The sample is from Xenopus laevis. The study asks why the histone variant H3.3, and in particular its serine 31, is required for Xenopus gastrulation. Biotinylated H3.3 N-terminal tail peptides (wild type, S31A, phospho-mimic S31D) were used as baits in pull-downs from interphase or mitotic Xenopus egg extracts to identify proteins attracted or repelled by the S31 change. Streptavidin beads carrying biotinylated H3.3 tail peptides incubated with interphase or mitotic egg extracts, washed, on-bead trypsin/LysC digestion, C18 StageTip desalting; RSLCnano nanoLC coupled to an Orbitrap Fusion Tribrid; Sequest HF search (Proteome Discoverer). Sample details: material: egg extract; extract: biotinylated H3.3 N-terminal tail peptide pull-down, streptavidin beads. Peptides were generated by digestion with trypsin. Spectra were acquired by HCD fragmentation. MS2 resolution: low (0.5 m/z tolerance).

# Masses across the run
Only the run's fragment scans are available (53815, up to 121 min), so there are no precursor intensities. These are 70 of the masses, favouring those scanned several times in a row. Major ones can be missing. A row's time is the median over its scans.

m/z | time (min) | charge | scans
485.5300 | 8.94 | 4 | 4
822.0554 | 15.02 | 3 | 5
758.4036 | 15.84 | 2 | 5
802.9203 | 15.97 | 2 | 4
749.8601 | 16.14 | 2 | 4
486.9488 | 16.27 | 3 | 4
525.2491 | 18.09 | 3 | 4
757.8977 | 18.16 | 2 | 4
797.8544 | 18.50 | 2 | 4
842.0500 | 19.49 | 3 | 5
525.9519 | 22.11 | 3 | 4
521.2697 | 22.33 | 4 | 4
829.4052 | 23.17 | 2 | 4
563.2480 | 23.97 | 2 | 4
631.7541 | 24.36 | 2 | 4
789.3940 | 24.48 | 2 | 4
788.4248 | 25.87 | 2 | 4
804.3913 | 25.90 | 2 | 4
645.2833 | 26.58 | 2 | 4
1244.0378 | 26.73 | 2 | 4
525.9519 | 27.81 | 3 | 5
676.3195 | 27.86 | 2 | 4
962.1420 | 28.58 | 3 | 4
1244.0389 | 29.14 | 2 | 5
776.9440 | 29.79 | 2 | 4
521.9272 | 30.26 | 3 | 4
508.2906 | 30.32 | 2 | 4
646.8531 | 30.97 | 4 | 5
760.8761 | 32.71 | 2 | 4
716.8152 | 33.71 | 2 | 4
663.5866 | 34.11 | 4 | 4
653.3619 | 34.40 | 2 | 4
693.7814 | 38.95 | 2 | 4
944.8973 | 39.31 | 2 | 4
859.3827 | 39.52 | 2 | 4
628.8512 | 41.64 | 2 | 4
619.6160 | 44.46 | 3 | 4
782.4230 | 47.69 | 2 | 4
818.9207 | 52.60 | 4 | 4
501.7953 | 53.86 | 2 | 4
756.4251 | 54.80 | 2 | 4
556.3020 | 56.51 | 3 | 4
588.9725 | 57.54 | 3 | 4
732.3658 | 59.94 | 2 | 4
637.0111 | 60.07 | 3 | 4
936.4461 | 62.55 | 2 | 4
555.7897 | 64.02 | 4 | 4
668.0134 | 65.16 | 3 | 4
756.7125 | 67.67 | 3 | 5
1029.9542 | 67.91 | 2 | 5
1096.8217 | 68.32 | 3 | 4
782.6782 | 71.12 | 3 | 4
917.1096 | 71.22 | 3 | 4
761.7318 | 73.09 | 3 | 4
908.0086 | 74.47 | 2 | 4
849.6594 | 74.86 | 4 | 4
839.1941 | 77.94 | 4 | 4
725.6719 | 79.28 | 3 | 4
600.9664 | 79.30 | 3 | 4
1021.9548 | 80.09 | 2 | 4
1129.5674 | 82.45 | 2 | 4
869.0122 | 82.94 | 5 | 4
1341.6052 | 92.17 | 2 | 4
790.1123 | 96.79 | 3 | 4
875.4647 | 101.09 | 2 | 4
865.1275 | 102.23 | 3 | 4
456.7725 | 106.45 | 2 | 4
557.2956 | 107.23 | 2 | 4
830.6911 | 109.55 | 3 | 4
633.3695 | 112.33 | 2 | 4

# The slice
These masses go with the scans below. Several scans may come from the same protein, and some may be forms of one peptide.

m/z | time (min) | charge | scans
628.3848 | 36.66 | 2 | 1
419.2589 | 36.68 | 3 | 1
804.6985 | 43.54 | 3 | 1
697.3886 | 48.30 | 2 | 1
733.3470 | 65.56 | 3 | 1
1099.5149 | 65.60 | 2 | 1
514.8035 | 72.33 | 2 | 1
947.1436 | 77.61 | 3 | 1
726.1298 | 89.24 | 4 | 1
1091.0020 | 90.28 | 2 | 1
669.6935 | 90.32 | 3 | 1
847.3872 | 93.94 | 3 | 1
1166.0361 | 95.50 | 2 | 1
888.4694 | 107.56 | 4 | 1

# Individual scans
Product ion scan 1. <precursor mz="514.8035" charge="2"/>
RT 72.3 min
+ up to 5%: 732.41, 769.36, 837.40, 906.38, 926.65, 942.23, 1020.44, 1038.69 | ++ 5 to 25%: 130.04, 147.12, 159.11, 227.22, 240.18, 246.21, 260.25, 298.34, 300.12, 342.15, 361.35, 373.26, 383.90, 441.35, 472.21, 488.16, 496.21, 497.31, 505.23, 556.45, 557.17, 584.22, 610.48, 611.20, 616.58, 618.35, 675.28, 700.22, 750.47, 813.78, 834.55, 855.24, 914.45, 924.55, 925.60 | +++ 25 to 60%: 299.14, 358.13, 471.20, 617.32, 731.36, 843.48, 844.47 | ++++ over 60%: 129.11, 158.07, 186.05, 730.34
Proposed peptides:
- NAILEDLLK, probability 0.99
From: Long-chain-fatty-acid--CoA ligase (acsl1.L, Q7ZTJ3)
Identified fragments:
| m/z | ion |
|---|---|
| 129.11 | y1-H2O |
| 147.12 | y1 |
| 158.07 | a2 |
| 186.05 | b2 |
| 260.25 | y2 |
| 299.14 | b3 |
| 373.26 | y3 |
| 471.20 | y4-NH3 |
| 488.16 | y4 |
| 617.32 | y5 |
| 618.35 | y5 iso1 |
| 730.34 | y6 |
| 731.36 | y6 iso1 |
| 769.36 | b7 |
| 843.48 | y7 |
| 914.45 | y8 |

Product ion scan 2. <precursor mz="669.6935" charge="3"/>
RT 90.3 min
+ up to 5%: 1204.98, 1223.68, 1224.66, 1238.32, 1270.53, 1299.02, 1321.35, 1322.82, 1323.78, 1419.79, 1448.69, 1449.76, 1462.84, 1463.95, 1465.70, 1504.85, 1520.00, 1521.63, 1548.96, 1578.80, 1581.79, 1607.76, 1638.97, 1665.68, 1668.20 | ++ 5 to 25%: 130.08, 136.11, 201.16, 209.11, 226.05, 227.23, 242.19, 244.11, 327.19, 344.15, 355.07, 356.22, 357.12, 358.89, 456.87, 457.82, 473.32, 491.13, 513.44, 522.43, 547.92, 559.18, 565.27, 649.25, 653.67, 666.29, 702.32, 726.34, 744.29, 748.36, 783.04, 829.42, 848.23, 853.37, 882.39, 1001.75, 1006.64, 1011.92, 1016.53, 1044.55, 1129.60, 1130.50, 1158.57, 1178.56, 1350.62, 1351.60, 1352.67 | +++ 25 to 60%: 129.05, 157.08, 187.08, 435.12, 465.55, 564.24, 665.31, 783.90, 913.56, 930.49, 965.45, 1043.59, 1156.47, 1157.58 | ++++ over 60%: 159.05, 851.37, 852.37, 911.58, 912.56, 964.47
Proposed peptides:
- SVTDRAAQTLLWTELFR, probability 0.99
From: NADH dehydrogenase [ubiquinone] iron-sulfur protein 8, mitochondrial (ndufs8.L, Q66KT2)
Identified fragments:
| m/z | ion |
|---|---|
| 157.08 | y1-H2O |
| 159.05 | Imm-W |
| 187.08 | b2 |
| 435.12 | y3 |
| 456.87 | b9-H2O 2+ |
| 465.55 | b9 2+ |
| 513.44 | b10-H2O 2+ |
| 522.43 | b10 2+ |
| 559.18 | b5 |
| 564.24 | y4 |
| 653.67 | y10 2+ |
| 665.31 | y5 |
| 666.29 | y5 iso1 |
| 829.42 | b8 |
| 851.37 | y6 |
| 930.49 | b9 |
| 964.47 | y7 |
| 965.45 | y7 iso1 |
| 1043.59 | b10 |
| 1044.55 | b10 iso1 |
| 1156.47 | b11 |
| 1178.56 | y9 |
| 1448.69 | y12 |
| 1449.76 | y12 iso1 |

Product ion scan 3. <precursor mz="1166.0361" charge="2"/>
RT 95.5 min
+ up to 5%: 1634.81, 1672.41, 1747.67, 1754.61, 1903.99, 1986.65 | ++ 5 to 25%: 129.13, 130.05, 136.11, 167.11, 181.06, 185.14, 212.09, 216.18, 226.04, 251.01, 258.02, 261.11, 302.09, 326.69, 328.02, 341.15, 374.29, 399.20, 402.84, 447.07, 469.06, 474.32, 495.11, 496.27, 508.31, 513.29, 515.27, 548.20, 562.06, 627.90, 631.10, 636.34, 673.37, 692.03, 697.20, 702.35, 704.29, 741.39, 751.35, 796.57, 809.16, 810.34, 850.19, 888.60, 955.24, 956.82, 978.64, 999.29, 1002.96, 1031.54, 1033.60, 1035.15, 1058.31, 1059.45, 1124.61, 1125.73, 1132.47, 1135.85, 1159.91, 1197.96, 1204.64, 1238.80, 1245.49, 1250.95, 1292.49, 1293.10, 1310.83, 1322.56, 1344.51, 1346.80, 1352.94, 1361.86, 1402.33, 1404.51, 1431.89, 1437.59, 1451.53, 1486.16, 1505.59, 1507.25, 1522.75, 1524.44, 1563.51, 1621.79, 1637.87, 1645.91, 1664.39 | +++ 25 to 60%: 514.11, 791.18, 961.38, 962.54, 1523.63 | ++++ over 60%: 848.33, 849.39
Proposed peptides:
- QTDADYDPSTLYIPDDFLNK, probability 0.99
From: DNA mismatch repair protein (msh6.L, Q5FWN5)
Identified fragments:
| m/z | ion |
|---|---|
| 129.13 | y1-H2O |
| 136.11 | Imm-Y |
| 212.09 | b2-H2O |
| 261.11 | y2 |
| 328.02 | b3-NH3 |
| 374.29 | y3 |
| 399.20 | b4-NH3 |
| 513.29 | b5-H2O |
| 514.11 | b5-NH3 |
| 515.27 | b5-NH3 iso1 |
| 636.34 | y5 |
| 751.35 | y6 |
| 791.18 | b7-H2O |
| 809.16 | b7 |
| 810.34 | b7 iso1 |
| 848.33 | y7 |
| 849.39 | y7 iso1 |
| 961.38 | y8 |
| 1124.61 | y9 |
| 1505.59 | y13-NH3 |
| 1522.75 | y13 |
| 1637.87 | y14 |

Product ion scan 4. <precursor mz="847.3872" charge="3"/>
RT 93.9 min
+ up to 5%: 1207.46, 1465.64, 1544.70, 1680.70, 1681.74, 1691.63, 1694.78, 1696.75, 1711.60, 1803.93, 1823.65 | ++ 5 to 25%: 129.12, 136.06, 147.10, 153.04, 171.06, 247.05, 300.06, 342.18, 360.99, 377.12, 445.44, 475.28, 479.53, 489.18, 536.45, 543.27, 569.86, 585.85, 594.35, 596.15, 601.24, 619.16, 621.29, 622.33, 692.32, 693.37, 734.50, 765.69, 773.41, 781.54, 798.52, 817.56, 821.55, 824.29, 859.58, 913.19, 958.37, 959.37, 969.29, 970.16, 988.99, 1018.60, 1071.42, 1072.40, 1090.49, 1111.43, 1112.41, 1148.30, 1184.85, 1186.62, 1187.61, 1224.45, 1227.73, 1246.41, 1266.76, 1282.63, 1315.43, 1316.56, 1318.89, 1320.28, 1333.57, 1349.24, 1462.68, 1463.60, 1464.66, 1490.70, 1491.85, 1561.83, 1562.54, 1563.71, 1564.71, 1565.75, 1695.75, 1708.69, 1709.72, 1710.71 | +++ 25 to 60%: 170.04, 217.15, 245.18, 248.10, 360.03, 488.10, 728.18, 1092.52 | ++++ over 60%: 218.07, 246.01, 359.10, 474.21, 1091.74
Proposed peptides:
- NMIPFDQMTFEDLHEAFPETK, probability 0.99
From: ATP synthase subunit d, mitochondrial (atp5pd.L, Q6IRP7)
Identified fragments:
| m/z | ion |
|---|---|
| 129.12 | y1-H2O |
| 147.10 | y1 |
| 218.07 | a2 |
| 246.01 | b2 |
| 248.10 | y2 |
| 342.18 | b3-NH3 |
| 359.10 | b3 |
| 377.12 | y3 |
| 474.21 | y4 |
| 475.28 | y4 iso1 |
| 536.45 | y9 2+ |
| 621.29 | y5 |
| 692.32 | y6 |
| 728.18 | y18 3+ |
| 765.69 | y19 3+ |
| 773.41 | y13-H2O 2+ |
| 958.37 | y8 |
| 959.37 | b8-H2O |
| 969.29 | y16 2+ |
| 1071.42 | y9 |
| 1091.74 | y18 2+ |
| 1148.30 | y19 2+ |
| 1186.62 | y10 |
| 1187.61 | y10 iso1 |
| 1207.46 | b10-H2O |
| 1315.43 | y11 |
| 1316.56 | y11 iso1 |
| 1462.68 | y12 |
| 1463.60 | y12 iso1 |
| 1563.71 | y13 |
| 1694.78 | y14 |

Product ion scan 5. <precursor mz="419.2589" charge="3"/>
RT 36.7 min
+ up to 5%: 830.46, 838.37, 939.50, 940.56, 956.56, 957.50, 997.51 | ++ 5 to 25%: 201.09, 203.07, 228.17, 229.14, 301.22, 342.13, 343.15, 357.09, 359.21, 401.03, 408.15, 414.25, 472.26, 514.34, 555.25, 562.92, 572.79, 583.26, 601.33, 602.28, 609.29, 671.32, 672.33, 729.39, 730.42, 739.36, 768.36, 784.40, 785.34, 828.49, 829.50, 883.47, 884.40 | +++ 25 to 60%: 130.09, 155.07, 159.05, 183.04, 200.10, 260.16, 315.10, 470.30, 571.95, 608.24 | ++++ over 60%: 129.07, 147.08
Proposed peptides:
- LDAQVKEIVLK, probability 0.99
From: Dolichyl-diphosphooligosaccharide--protein glycosyltransferase subunit 1 (rpn1.L, Q7ZXV2)
Identified fragments:
| m/z | ion |
|---|---|
| 129.07 | y1-H2O |
| 147.08 | y1 |
| 229.14 | b2 |
| 260.16 | y2 |
| 301.22 | y5 2+ |
| 359.21 | y3 |
| 472.26 | y4 |
| 514.34 | y9 2+ |
| 555.25 | b10 2+ |
| 562.92 | y10-H2O 2+ |
| 571.95 | y10 2+ |
| 601.33 | y5 |
| 729.39 | y6 |
| 730.42 | y6 iso1 |
| 784.40 | b7 |
| 785.34 | b7 iso1 |
| 828.49 | y7 |
| 829.50 | y7 iso1 |
| 939.50 | y8-NH3 |
| 940.56 | y8-NH3 iso1 |
| 956.56 | y8 |
| 957.50 | y8 iso1 |

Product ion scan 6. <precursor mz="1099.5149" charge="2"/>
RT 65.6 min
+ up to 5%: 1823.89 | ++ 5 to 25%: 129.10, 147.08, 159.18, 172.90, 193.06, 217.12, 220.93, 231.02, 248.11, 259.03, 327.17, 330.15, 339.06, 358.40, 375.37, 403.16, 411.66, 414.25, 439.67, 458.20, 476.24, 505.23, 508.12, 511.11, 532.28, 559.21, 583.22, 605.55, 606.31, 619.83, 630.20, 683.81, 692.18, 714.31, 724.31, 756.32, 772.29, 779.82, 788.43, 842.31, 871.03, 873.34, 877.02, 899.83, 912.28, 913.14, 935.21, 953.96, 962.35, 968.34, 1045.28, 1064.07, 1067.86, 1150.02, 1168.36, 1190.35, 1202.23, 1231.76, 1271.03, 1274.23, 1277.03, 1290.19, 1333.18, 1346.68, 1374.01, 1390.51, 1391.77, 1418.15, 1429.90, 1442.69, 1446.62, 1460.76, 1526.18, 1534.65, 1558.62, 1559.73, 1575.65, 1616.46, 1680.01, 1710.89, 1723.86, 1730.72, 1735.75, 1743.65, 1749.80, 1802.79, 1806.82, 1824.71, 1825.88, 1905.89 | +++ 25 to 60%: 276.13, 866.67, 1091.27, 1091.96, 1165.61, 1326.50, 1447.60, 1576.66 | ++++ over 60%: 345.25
Proposed peptides:
- QFVTFEGSHYFYSPYPTK, probability 0.99
From: Dolichyl-diphosphooligosaccharide--protein glycosyltransferase subunit 1 (rpn1.L, Q7ZXV2)
Identified fragments:
| m/z | ion |
|---|---|
| 129.10 | y1-H2O |
| 147.08 | y1 |
| 248.11 | y2 or a2 |
| 259.03 | b2-NH3 |
| 276.13 | b2 |
| 327.17 | y3-H2O |
| 345.25 | y3 |
| 458.20 | b4-H2O |
| 476.24 | b4 |
| 583.22 | y9 2+ |
| 724.31 | a6 or y12 2+ |
| 788.43 | y13 2+ or b13-H2O 2+ |
| 1165.61 | y9 |
| 1326.50 | b11-NH3 |
| 1446.62 | y12 |
| 1575.65 | y13 or b13-H2O |
| 1576.66 | b13-NH3 |
| 1806.82 | y15-NH3 |
| 1823.89 | y15 |
| 1824.71 | y15 iso1 |
| 1905.89 | y16-NH3 |

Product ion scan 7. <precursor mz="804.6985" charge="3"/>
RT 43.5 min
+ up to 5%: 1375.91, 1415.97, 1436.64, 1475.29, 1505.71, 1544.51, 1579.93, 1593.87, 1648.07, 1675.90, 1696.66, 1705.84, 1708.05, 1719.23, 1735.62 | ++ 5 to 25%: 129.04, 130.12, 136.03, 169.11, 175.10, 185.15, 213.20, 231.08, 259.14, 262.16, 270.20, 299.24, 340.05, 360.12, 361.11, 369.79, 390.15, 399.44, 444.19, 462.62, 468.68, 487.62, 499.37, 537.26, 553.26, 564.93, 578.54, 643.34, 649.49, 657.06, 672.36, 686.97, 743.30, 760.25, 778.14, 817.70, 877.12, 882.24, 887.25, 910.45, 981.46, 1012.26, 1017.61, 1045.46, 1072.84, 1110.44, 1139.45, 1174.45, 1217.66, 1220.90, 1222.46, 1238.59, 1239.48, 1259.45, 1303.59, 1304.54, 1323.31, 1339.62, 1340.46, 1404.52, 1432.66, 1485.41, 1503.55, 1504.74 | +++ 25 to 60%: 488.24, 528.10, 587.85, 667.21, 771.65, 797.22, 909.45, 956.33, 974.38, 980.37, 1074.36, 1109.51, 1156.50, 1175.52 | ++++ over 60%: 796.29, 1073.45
Proposed peptides:
- REIEEDDSVTEEAIENYNTR, probability 0.99
From: a variant or close relative of N-acetylneuraminate-9-phosphate synthase (nans.S, Q6IRP2)
Identified fragments:
| m/z | ion |
|---|---|
| 129.04 | a1 |
| 136.03 | Imm-Y |
| 175.10 | y1 |
| 259.14 | y2-NH3 |
| 390.15 | y3 |
| 444.19 | b7 2+ |
| 487.62 | b8 2+ |
| 537.26 | b9 2+ |
| 553.26 | y4 |
| 587.85 | b10 2+ |
| 643.34 | b11-H2O 2+ |
| 667.21 | y5 |
| 743.30 | b13-H2O 2+ |
| 796.29 | y6 |
| 797.22 | y6 iso1 |
| 887.25 | b7 |
| 909.45 | y7 |
| 910.45 | y7 iso1 |
| 956.33 | b8-H2O |
| 974.38 | b8 |
| 980.37 | y8 |
| 981.46 | y8 iso1 |
| 1012.26 | b17 2+ |
| 1045.46 | a9 |
| 1073.45 | b9 |
| 1074.36 | b9 iso1 |
| 1109.51 | y9 |
| 1110.44 | y9 iso1 |
| 1156.50 | b10-H2O |
| 1174.45 | b10 |
| 1238.59 | y10 |
| 1239.48 | y10 iso1 |
| 1303.59 | b11 |
| 1304.54 | b11 iso1 |
| 1339.62 | y11 |
| 1340.46 | y11 iso1 |
| 1432.66 | b12 |
| 1503.55 | b13 |
| 1504.74 | b13 iso1 |

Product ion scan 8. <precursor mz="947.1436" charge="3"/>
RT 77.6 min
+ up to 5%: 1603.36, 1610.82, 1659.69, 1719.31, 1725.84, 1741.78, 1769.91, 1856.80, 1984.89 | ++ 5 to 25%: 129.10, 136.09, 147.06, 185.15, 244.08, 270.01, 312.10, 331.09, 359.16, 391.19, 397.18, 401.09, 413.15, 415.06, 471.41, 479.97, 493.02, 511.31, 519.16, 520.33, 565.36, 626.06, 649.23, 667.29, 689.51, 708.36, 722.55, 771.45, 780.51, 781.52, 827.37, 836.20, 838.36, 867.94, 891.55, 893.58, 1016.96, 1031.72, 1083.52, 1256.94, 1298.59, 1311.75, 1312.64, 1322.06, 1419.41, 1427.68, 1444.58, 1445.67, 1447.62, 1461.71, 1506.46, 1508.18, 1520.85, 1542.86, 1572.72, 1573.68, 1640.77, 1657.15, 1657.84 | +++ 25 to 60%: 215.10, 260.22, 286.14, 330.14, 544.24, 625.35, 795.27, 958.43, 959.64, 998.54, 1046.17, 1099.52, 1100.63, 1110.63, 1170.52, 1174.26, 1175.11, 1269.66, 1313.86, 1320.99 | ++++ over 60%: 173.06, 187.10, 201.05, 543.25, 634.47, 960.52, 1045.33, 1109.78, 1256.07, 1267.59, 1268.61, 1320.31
Proposed peptides:
- TLAEEAYFEKDFQPATGNGNLPSVLK, probability 0.99
From: DNA mismatch repair protein (msh6.L, Q5FWN5)
Identified fragments:
| m/z | ion |
|---|---|
| 129.10 | y1-H2O |
| 136.09 | Imm-Y |
| 147.06 | y1 |
| 187.10 | a2 |
| 215.10 | b2 |
| 260.22 | y2 |
| 286.14 | b3 |
| 359.16 | y3 |
| 397.18 | b4-H2O |
| 415.06 | b4 |
| 471.41 | y9 2+ |
| 543.25 | y5 |
| 625.35 | y13-H2O 2+ |
| 634.47 | y13 2+ |
| 649.23 | b11 2+ |
| 689.51 | y14-H2O 2+ |
| 827.37 | y8 |
| 893.58 | y17 2+ |
| 958.43 | y18 2+ |
| 998.54 | y10 |
| 1031.72 | y19 2+ |
| 1083.52 | b20-H2O 2+ |
| 1099.52 | y11 |
| 1170.52 | y12 |
| 1267.59 | y13 |
| 1268.61 | y23-H2O 2+ |
| 1427.68 | b12-NH3 |
| 1444.58 | b12 |
| 1445.67 | b12 iso1 |
| 1542.86 | y15 |
| 1572.72 | b13 |
| 1640.77 | y16-NH3 |
| 1657.84 | y16 |
| 1984.89 | a18 |

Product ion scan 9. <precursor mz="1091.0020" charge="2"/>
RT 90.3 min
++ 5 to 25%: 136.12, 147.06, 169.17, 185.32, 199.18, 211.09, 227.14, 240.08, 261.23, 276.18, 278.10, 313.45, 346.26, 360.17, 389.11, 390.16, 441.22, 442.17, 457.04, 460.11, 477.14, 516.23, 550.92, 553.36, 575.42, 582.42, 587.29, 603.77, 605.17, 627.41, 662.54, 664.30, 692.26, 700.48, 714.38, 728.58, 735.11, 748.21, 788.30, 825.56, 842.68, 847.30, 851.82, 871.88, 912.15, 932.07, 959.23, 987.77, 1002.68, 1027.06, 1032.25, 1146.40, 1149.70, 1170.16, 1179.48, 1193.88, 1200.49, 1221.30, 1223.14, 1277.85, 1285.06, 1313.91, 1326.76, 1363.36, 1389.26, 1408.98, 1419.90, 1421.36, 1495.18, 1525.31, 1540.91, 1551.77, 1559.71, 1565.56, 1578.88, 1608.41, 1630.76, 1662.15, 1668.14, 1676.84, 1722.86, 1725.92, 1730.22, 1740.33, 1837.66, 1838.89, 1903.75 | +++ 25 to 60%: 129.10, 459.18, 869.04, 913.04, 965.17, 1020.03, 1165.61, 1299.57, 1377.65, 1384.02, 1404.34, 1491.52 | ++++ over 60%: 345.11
Relative to scan 6, the neutral mass is about 17.03 Da lighter. The peaks in common include that scan's y1, y3 and y9. Moved by the same mass: scan 6's b4 to 459.18.
Proposed peptides:
- [Gln->pyro-Glu]-QFVTFEGSHYFYSPYPTK, probability 0.98
From: Dolichyl-diphosphooligosaccharide--protein glycosyltransferase subunit 1 (rpn1.L, Q7ZXV2)
Identified fragments:
| m/z | ion |
|---|---|
| 129.10 | y1-H2O |
| 136.12 | Imm-Y |
| 147.06 | y1 |
| 345.11 | y3 |
| 441.22 | b4-H2O |
| 459.18 | b4 |
| 460.11 | b4 iso1 |
| 587.29 | y5-H2O |
| 605.17 | y5 |
| 692.26 | y6 |
| 735.11 | b6 |
| 788.30 | y13 2+ |
| 1002.68 | y8 |
| 1165.61 | y9 |
| 1179.48 | b10 |
| 1722.86 | y14 |

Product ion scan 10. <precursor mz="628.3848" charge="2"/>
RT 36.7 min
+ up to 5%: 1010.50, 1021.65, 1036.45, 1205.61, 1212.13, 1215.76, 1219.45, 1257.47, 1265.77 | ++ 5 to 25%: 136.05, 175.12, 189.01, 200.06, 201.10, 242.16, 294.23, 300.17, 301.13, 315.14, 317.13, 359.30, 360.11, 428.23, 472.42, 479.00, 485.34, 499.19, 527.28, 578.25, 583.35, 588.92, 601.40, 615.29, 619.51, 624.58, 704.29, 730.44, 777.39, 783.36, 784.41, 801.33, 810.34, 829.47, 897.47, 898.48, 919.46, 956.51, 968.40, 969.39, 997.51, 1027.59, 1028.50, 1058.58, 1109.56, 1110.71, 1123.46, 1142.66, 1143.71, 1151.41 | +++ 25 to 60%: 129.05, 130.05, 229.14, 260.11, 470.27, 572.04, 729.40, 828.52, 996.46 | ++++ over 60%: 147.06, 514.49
The same neutral mass as scan 5, at another charge and at about the same time. The peaks in common include scan 5's y3, y4, y5, y6, y7, y8, y9 2+ and y10 2+.
Proposed peptides:
- LDAQVKEIVLK, probability 0.99
From: Dolichyl-diphosphooligosaccharide--protein glycosyltransferase subunit 1 (rpn1.L, Q7ZXV2)
Identified fragments:
| m/z | ion |
|---|---|
| 129.05 | y1-H2O |
| 147.06 | y1 |
| 201.10 | a2 |
| 229.14 | b2 |
| 242.16 | y2-H2O |
| 260.11 | y2 |
| 300.17 | b3 |
| 359.30 | y3 |
| 428.23 | b4 |
| 472.42 | y4 |
| 479.00 | y8 2+ |
| 514.49 | y9 2+ |
| 527.28 | b5 |
| 572.04 | y10 2+ |
| 583.35 | y5-H2O |
| 601.40 | y5 |
| 619.51 | precursor-H2O 2+ |
| 729.40 | y6 |
| 730.44 | y6 iso1 |
| 784.41 | b7 |
| 828.52 | y7 |
| 829.47 | y7 iso1 |
| 897.47 | b8 |
| 898.48 | b8 iso1 |
| 956.51 | y8 |
| 996.46 | b9 |
| 1010.50 | y9-NH3 |
| 1027.59 | y9 |
| 1028.50 | y9 iso1 |
| 1109.56 | b10 |
| 1110.71 | b10 iso1 |
| 1142.66 | y10 |

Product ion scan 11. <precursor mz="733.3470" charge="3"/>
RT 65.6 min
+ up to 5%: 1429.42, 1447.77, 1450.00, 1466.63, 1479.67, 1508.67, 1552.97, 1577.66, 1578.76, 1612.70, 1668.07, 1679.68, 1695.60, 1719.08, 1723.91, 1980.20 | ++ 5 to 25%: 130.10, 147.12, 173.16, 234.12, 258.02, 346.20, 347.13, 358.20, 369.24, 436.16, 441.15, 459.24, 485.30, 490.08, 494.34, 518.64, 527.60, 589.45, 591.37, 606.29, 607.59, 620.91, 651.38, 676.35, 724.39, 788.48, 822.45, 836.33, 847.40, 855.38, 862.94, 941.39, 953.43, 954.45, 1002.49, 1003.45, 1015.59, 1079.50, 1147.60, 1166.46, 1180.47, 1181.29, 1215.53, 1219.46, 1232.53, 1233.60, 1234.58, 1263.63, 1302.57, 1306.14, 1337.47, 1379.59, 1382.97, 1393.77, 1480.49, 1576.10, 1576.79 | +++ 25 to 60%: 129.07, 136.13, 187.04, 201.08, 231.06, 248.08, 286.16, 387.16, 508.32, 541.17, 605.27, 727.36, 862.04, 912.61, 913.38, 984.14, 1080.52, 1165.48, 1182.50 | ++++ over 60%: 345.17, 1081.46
The same neutral mass as scan 6, in a different charge state and at about the same time. Recurring here: that scan's y1, y3 and y9.
Proposed peptides:
- QFVTFEGSHYFYSPYPTK, probability 0.99
From: Dolichyl-diphosphooligosaccharide--protein glycosyltransferase subunit 1 (rpn1.L, Q7ZXV2)
Identified fragments:
| m/z | ion |
|---|---|
| 129.07 | y1-H2O |
| 136.13 | Imm-Y |
| 147.12 | y1 |
| 173.16 | y3 2+ |
| 231.06 | y2-NH3 |
| 248.08 | y2 |
| 258.02 | b2-H2O |
| 345.17 | y3 |
| 358.20 | b3-NH3 |
| 459.24 | b4-NH3 |
| 508.32 | y4 |
| 605.27 | y5 |
| 727.36 | precursor-H2O 3+ |
| 788.48 | y13 2+ or b13-H2O 2+ |
| 855.38 | y7 |
| 862.04 | y14 2+ |
| 912.61 | y15 2+ |
| 953.43 | y16-NH3 2+ or y16-H2O 2+ |
| 1002.49 | y8 |
| 1165.48 | y9 |
| 1166.46 | y9 iso1 |
| 1302.57 | y10 |

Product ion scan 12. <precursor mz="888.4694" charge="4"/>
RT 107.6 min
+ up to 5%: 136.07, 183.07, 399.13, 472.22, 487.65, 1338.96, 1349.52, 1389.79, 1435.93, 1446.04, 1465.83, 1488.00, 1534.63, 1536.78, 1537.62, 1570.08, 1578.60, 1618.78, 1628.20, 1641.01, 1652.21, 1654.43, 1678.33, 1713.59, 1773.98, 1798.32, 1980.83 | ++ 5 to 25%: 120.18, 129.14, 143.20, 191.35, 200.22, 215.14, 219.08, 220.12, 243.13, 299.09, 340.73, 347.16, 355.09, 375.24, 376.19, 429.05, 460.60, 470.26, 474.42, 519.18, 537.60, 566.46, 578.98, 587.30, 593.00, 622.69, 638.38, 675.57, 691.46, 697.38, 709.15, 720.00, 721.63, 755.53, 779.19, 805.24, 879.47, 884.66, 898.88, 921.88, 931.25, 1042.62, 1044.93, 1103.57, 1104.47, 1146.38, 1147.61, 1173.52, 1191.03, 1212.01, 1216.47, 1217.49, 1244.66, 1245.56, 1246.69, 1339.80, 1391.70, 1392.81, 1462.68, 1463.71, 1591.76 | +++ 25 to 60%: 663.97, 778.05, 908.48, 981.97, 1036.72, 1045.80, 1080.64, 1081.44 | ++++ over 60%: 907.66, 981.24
Proposed peptides:
- LELAQYREVAAFAQFGSDLDAATQQLLNRGVR, probability 0.90
From: ATP synthase F(1) complex subunit alpha, mitochondrial (atp5f1a, P08428)
Identified fragments:
| m/z | ion |
|---|---|
| 120.18 | Imm-F |
| 136.07 | Imm-Y |
| 215.14 | a2 |
| 243.13 | b2 |
| 470.26 | y4-NH3 |
| 587.30 | b10 2+ |
| 593.00 | y10 2+ |
| 622.69 | b11 2+ |
| 663.97 | y12 2+ |
| 697.38 | y6-NH3 or y19 3+ |
| 721.63 | y13 2+ |
| 778.05 | y14 2+ |
| 898.88 | y17-H2O 2+ or y17-NH3 2+ |
| 907.66 | y17 2+ |
| 981.24 | y18 2+ |
| 1042.62 | y28 3+ |
| 1044.93 | y19 2+ |
| 1080.64 | y20 2+ |
| 1104.47 | b20-H2O 2+ or b20-NH3 2+ |
| 1173.52 | b10 |
| 1244.66 | b11 |
| 1245.56 | b11 iso1 |
| 1391.70 | b12 |
| 1392.81 | b12 iso1 |
| 1462.68 | b13 |
| 1463.71 | b13 iso1 |
| 1536.78 | y14-H2O |
| 1537.62 | y14-H2O iso1 |

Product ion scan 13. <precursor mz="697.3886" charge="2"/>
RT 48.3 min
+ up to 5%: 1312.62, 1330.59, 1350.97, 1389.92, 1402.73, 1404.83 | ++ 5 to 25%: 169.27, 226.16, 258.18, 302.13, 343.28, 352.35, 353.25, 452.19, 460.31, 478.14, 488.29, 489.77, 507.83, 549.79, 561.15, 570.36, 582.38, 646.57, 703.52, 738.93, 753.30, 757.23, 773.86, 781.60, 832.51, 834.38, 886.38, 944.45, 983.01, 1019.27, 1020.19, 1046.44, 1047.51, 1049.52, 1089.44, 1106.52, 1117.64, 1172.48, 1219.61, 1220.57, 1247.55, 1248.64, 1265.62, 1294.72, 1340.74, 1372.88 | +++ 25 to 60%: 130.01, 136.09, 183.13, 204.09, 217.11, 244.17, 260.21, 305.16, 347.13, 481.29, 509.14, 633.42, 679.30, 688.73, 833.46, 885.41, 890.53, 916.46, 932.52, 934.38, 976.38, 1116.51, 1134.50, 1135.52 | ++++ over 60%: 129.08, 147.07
Proposed peptides:
- AREFESLTLSLK, probability 0.99
From: DNA mismatch repair protein (msh6.L, Q5FWN5)
Identified fragments:
| m/z | ion |
|---|---|
| 129.08 | y1-H2O |
| 147.07 | y1 |
| 260.21 | y2 |
| 347.13 | y3 |
| 460.31 | y4 |
| 561.15 | y5 |
| 633.42 | b5 |
| 688.73 | precursor-H2O 2+ |
| 833.46 | b7 |
| 890.53 | y8 |
| 916.46 | b8-H2O |
| 934.38 | b8 |
| 1047.51 | b9 |
| 1116.51 | b10-H2O |
| 1117.64 | b10-H2O iso1 |
| 1134.50 | b10 |
| 1135.52 | b10 iso1 |
| 1247.55 | b11 |

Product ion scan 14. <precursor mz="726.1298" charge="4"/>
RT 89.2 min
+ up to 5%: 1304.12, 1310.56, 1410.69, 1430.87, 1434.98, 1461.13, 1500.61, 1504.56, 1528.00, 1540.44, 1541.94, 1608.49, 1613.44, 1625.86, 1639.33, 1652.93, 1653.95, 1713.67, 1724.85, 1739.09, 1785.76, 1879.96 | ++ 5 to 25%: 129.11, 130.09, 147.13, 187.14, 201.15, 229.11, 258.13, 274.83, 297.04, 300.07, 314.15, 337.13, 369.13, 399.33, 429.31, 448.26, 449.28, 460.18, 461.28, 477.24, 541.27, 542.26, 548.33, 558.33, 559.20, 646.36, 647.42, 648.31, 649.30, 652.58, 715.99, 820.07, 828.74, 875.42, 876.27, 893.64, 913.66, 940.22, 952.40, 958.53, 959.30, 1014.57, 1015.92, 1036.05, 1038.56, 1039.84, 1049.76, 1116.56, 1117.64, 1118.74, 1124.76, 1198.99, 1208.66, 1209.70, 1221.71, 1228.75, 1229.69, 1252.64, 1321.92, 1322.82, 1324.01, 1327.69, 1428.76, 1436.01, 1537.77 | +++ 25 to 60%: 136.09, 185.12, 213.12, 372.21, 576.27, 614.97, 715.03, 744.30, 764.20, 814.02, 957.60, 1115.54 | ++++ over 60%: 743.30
Proposed peptides:
- QGQYVPMAIEEQVTVIYAGVRGHLDK, probability 0.98
From: ATP synthase F(1) complex subunit alpha, mitochondrial (atp5f1a, P08428)
Identified fragments:
| m/z | ion |
|---|---|
| 129.11 | y1-H2O |
| 136.09 | Imm-Y |
| 147.13 | y1 |
| 297.04 | b3-NH3 |
| 314.15 | b3 |
| 460.18 | b4-NH3 |
| 548.33 | a5 |
| 558.33 | b5-H2O or y10 2+ |
| 559.20 | b5-NH3 or b10 2+ |
| 576.27 | b5 |
| 614.97 | y11 2+ |
| 715.03 | y13 2+ |
| 828.74 | y15 2+ or b15-H2O 2+ |
| 875.42 | b8 |
| 952.40 | y9 |
| 957.60 | y17 2+ |
| 1039.84 | b19 2+ |
| 1049.76 | y19 2+ |
| 1115.54 | y10 |
| 1116.56 | y10 iso1 |
| 1228.75 | y11 |
| 1229.69 | y11 iso1 |
| 1310.56 | y12-NH3 |
| 1327.69 | y12 |
| 1410.69 | y13-H2O |
| 1428.76 | y13 |

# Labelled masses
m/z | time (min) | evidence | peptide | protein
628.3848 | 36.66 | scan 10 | LDAQVKEIVLK | rpn1.L
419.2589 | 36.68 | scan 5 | LDAQVKEIVLK | rpn1.L
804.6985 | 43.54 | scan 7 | REIEEDDSVTEEAIENYNTR | a variant or close relative of nans.S
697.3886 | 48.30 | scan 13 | AREFESLTLSLK | msh6.L
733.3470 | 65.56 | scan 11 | QFVTFEGSHYFYSPYPTK | rpn1.L
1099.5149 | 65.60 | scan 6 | QFVTFEGSHYFYSPYPTK | rpn1.L
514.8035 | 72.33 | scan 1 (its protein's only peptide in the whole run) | NAILEDLLK | acsl1.L (rests on one peptide)
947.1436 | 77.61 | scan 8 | TLAEEAYFEKDFQPATGNGNLPSVLK | msh6.L
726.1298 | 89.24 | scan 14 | QGQYVPMAIEEQVTVIYAGVRGHLDK | atp5f1a
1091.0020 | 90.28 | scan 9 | [Gln->pyro-Glu]-QFVTFEGSHYFYSPYPTK | rpn1.L
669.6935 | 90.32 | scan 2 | SVTDRAAQTLLWTELFR | ndufs8.L
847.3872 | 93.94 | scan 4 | NMIPFDQMTFEDLHEAFPETK | atp5pd.L
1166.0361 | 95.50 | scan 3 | QTDADYDPSTLYIPDDFLNK | msh6.L
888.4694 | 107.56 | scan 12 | LELAQYREVAAFAQFGSDLDAATQQLLNRGVR | atp5f1a

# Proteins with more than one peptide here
- Scans 3, 8 and 13: 3 peptides of DNA mismatch repair protein (msh6.L, Q5FWN5). These scans cover residues 365-384, 615-640 and 1302-1313 of its 1340 residues.
- Scans 5, 6, 9, 10 and 11: 2 peptides of Dolichyl-diphosphooligosaccharide--protein glycosyltransferase subunit 1 (rpn1.L, Q7ZXV2). These scans cover residues 140-157 and 542-552 of its 595 residues.
- Scans 12 and 14: 2 peptides of ATP synthase F(1) complex subunit alpha, mitochondrial (atp5f1a, P08428). These scans cover residues 427-458 and 465-490 of its 545 residues.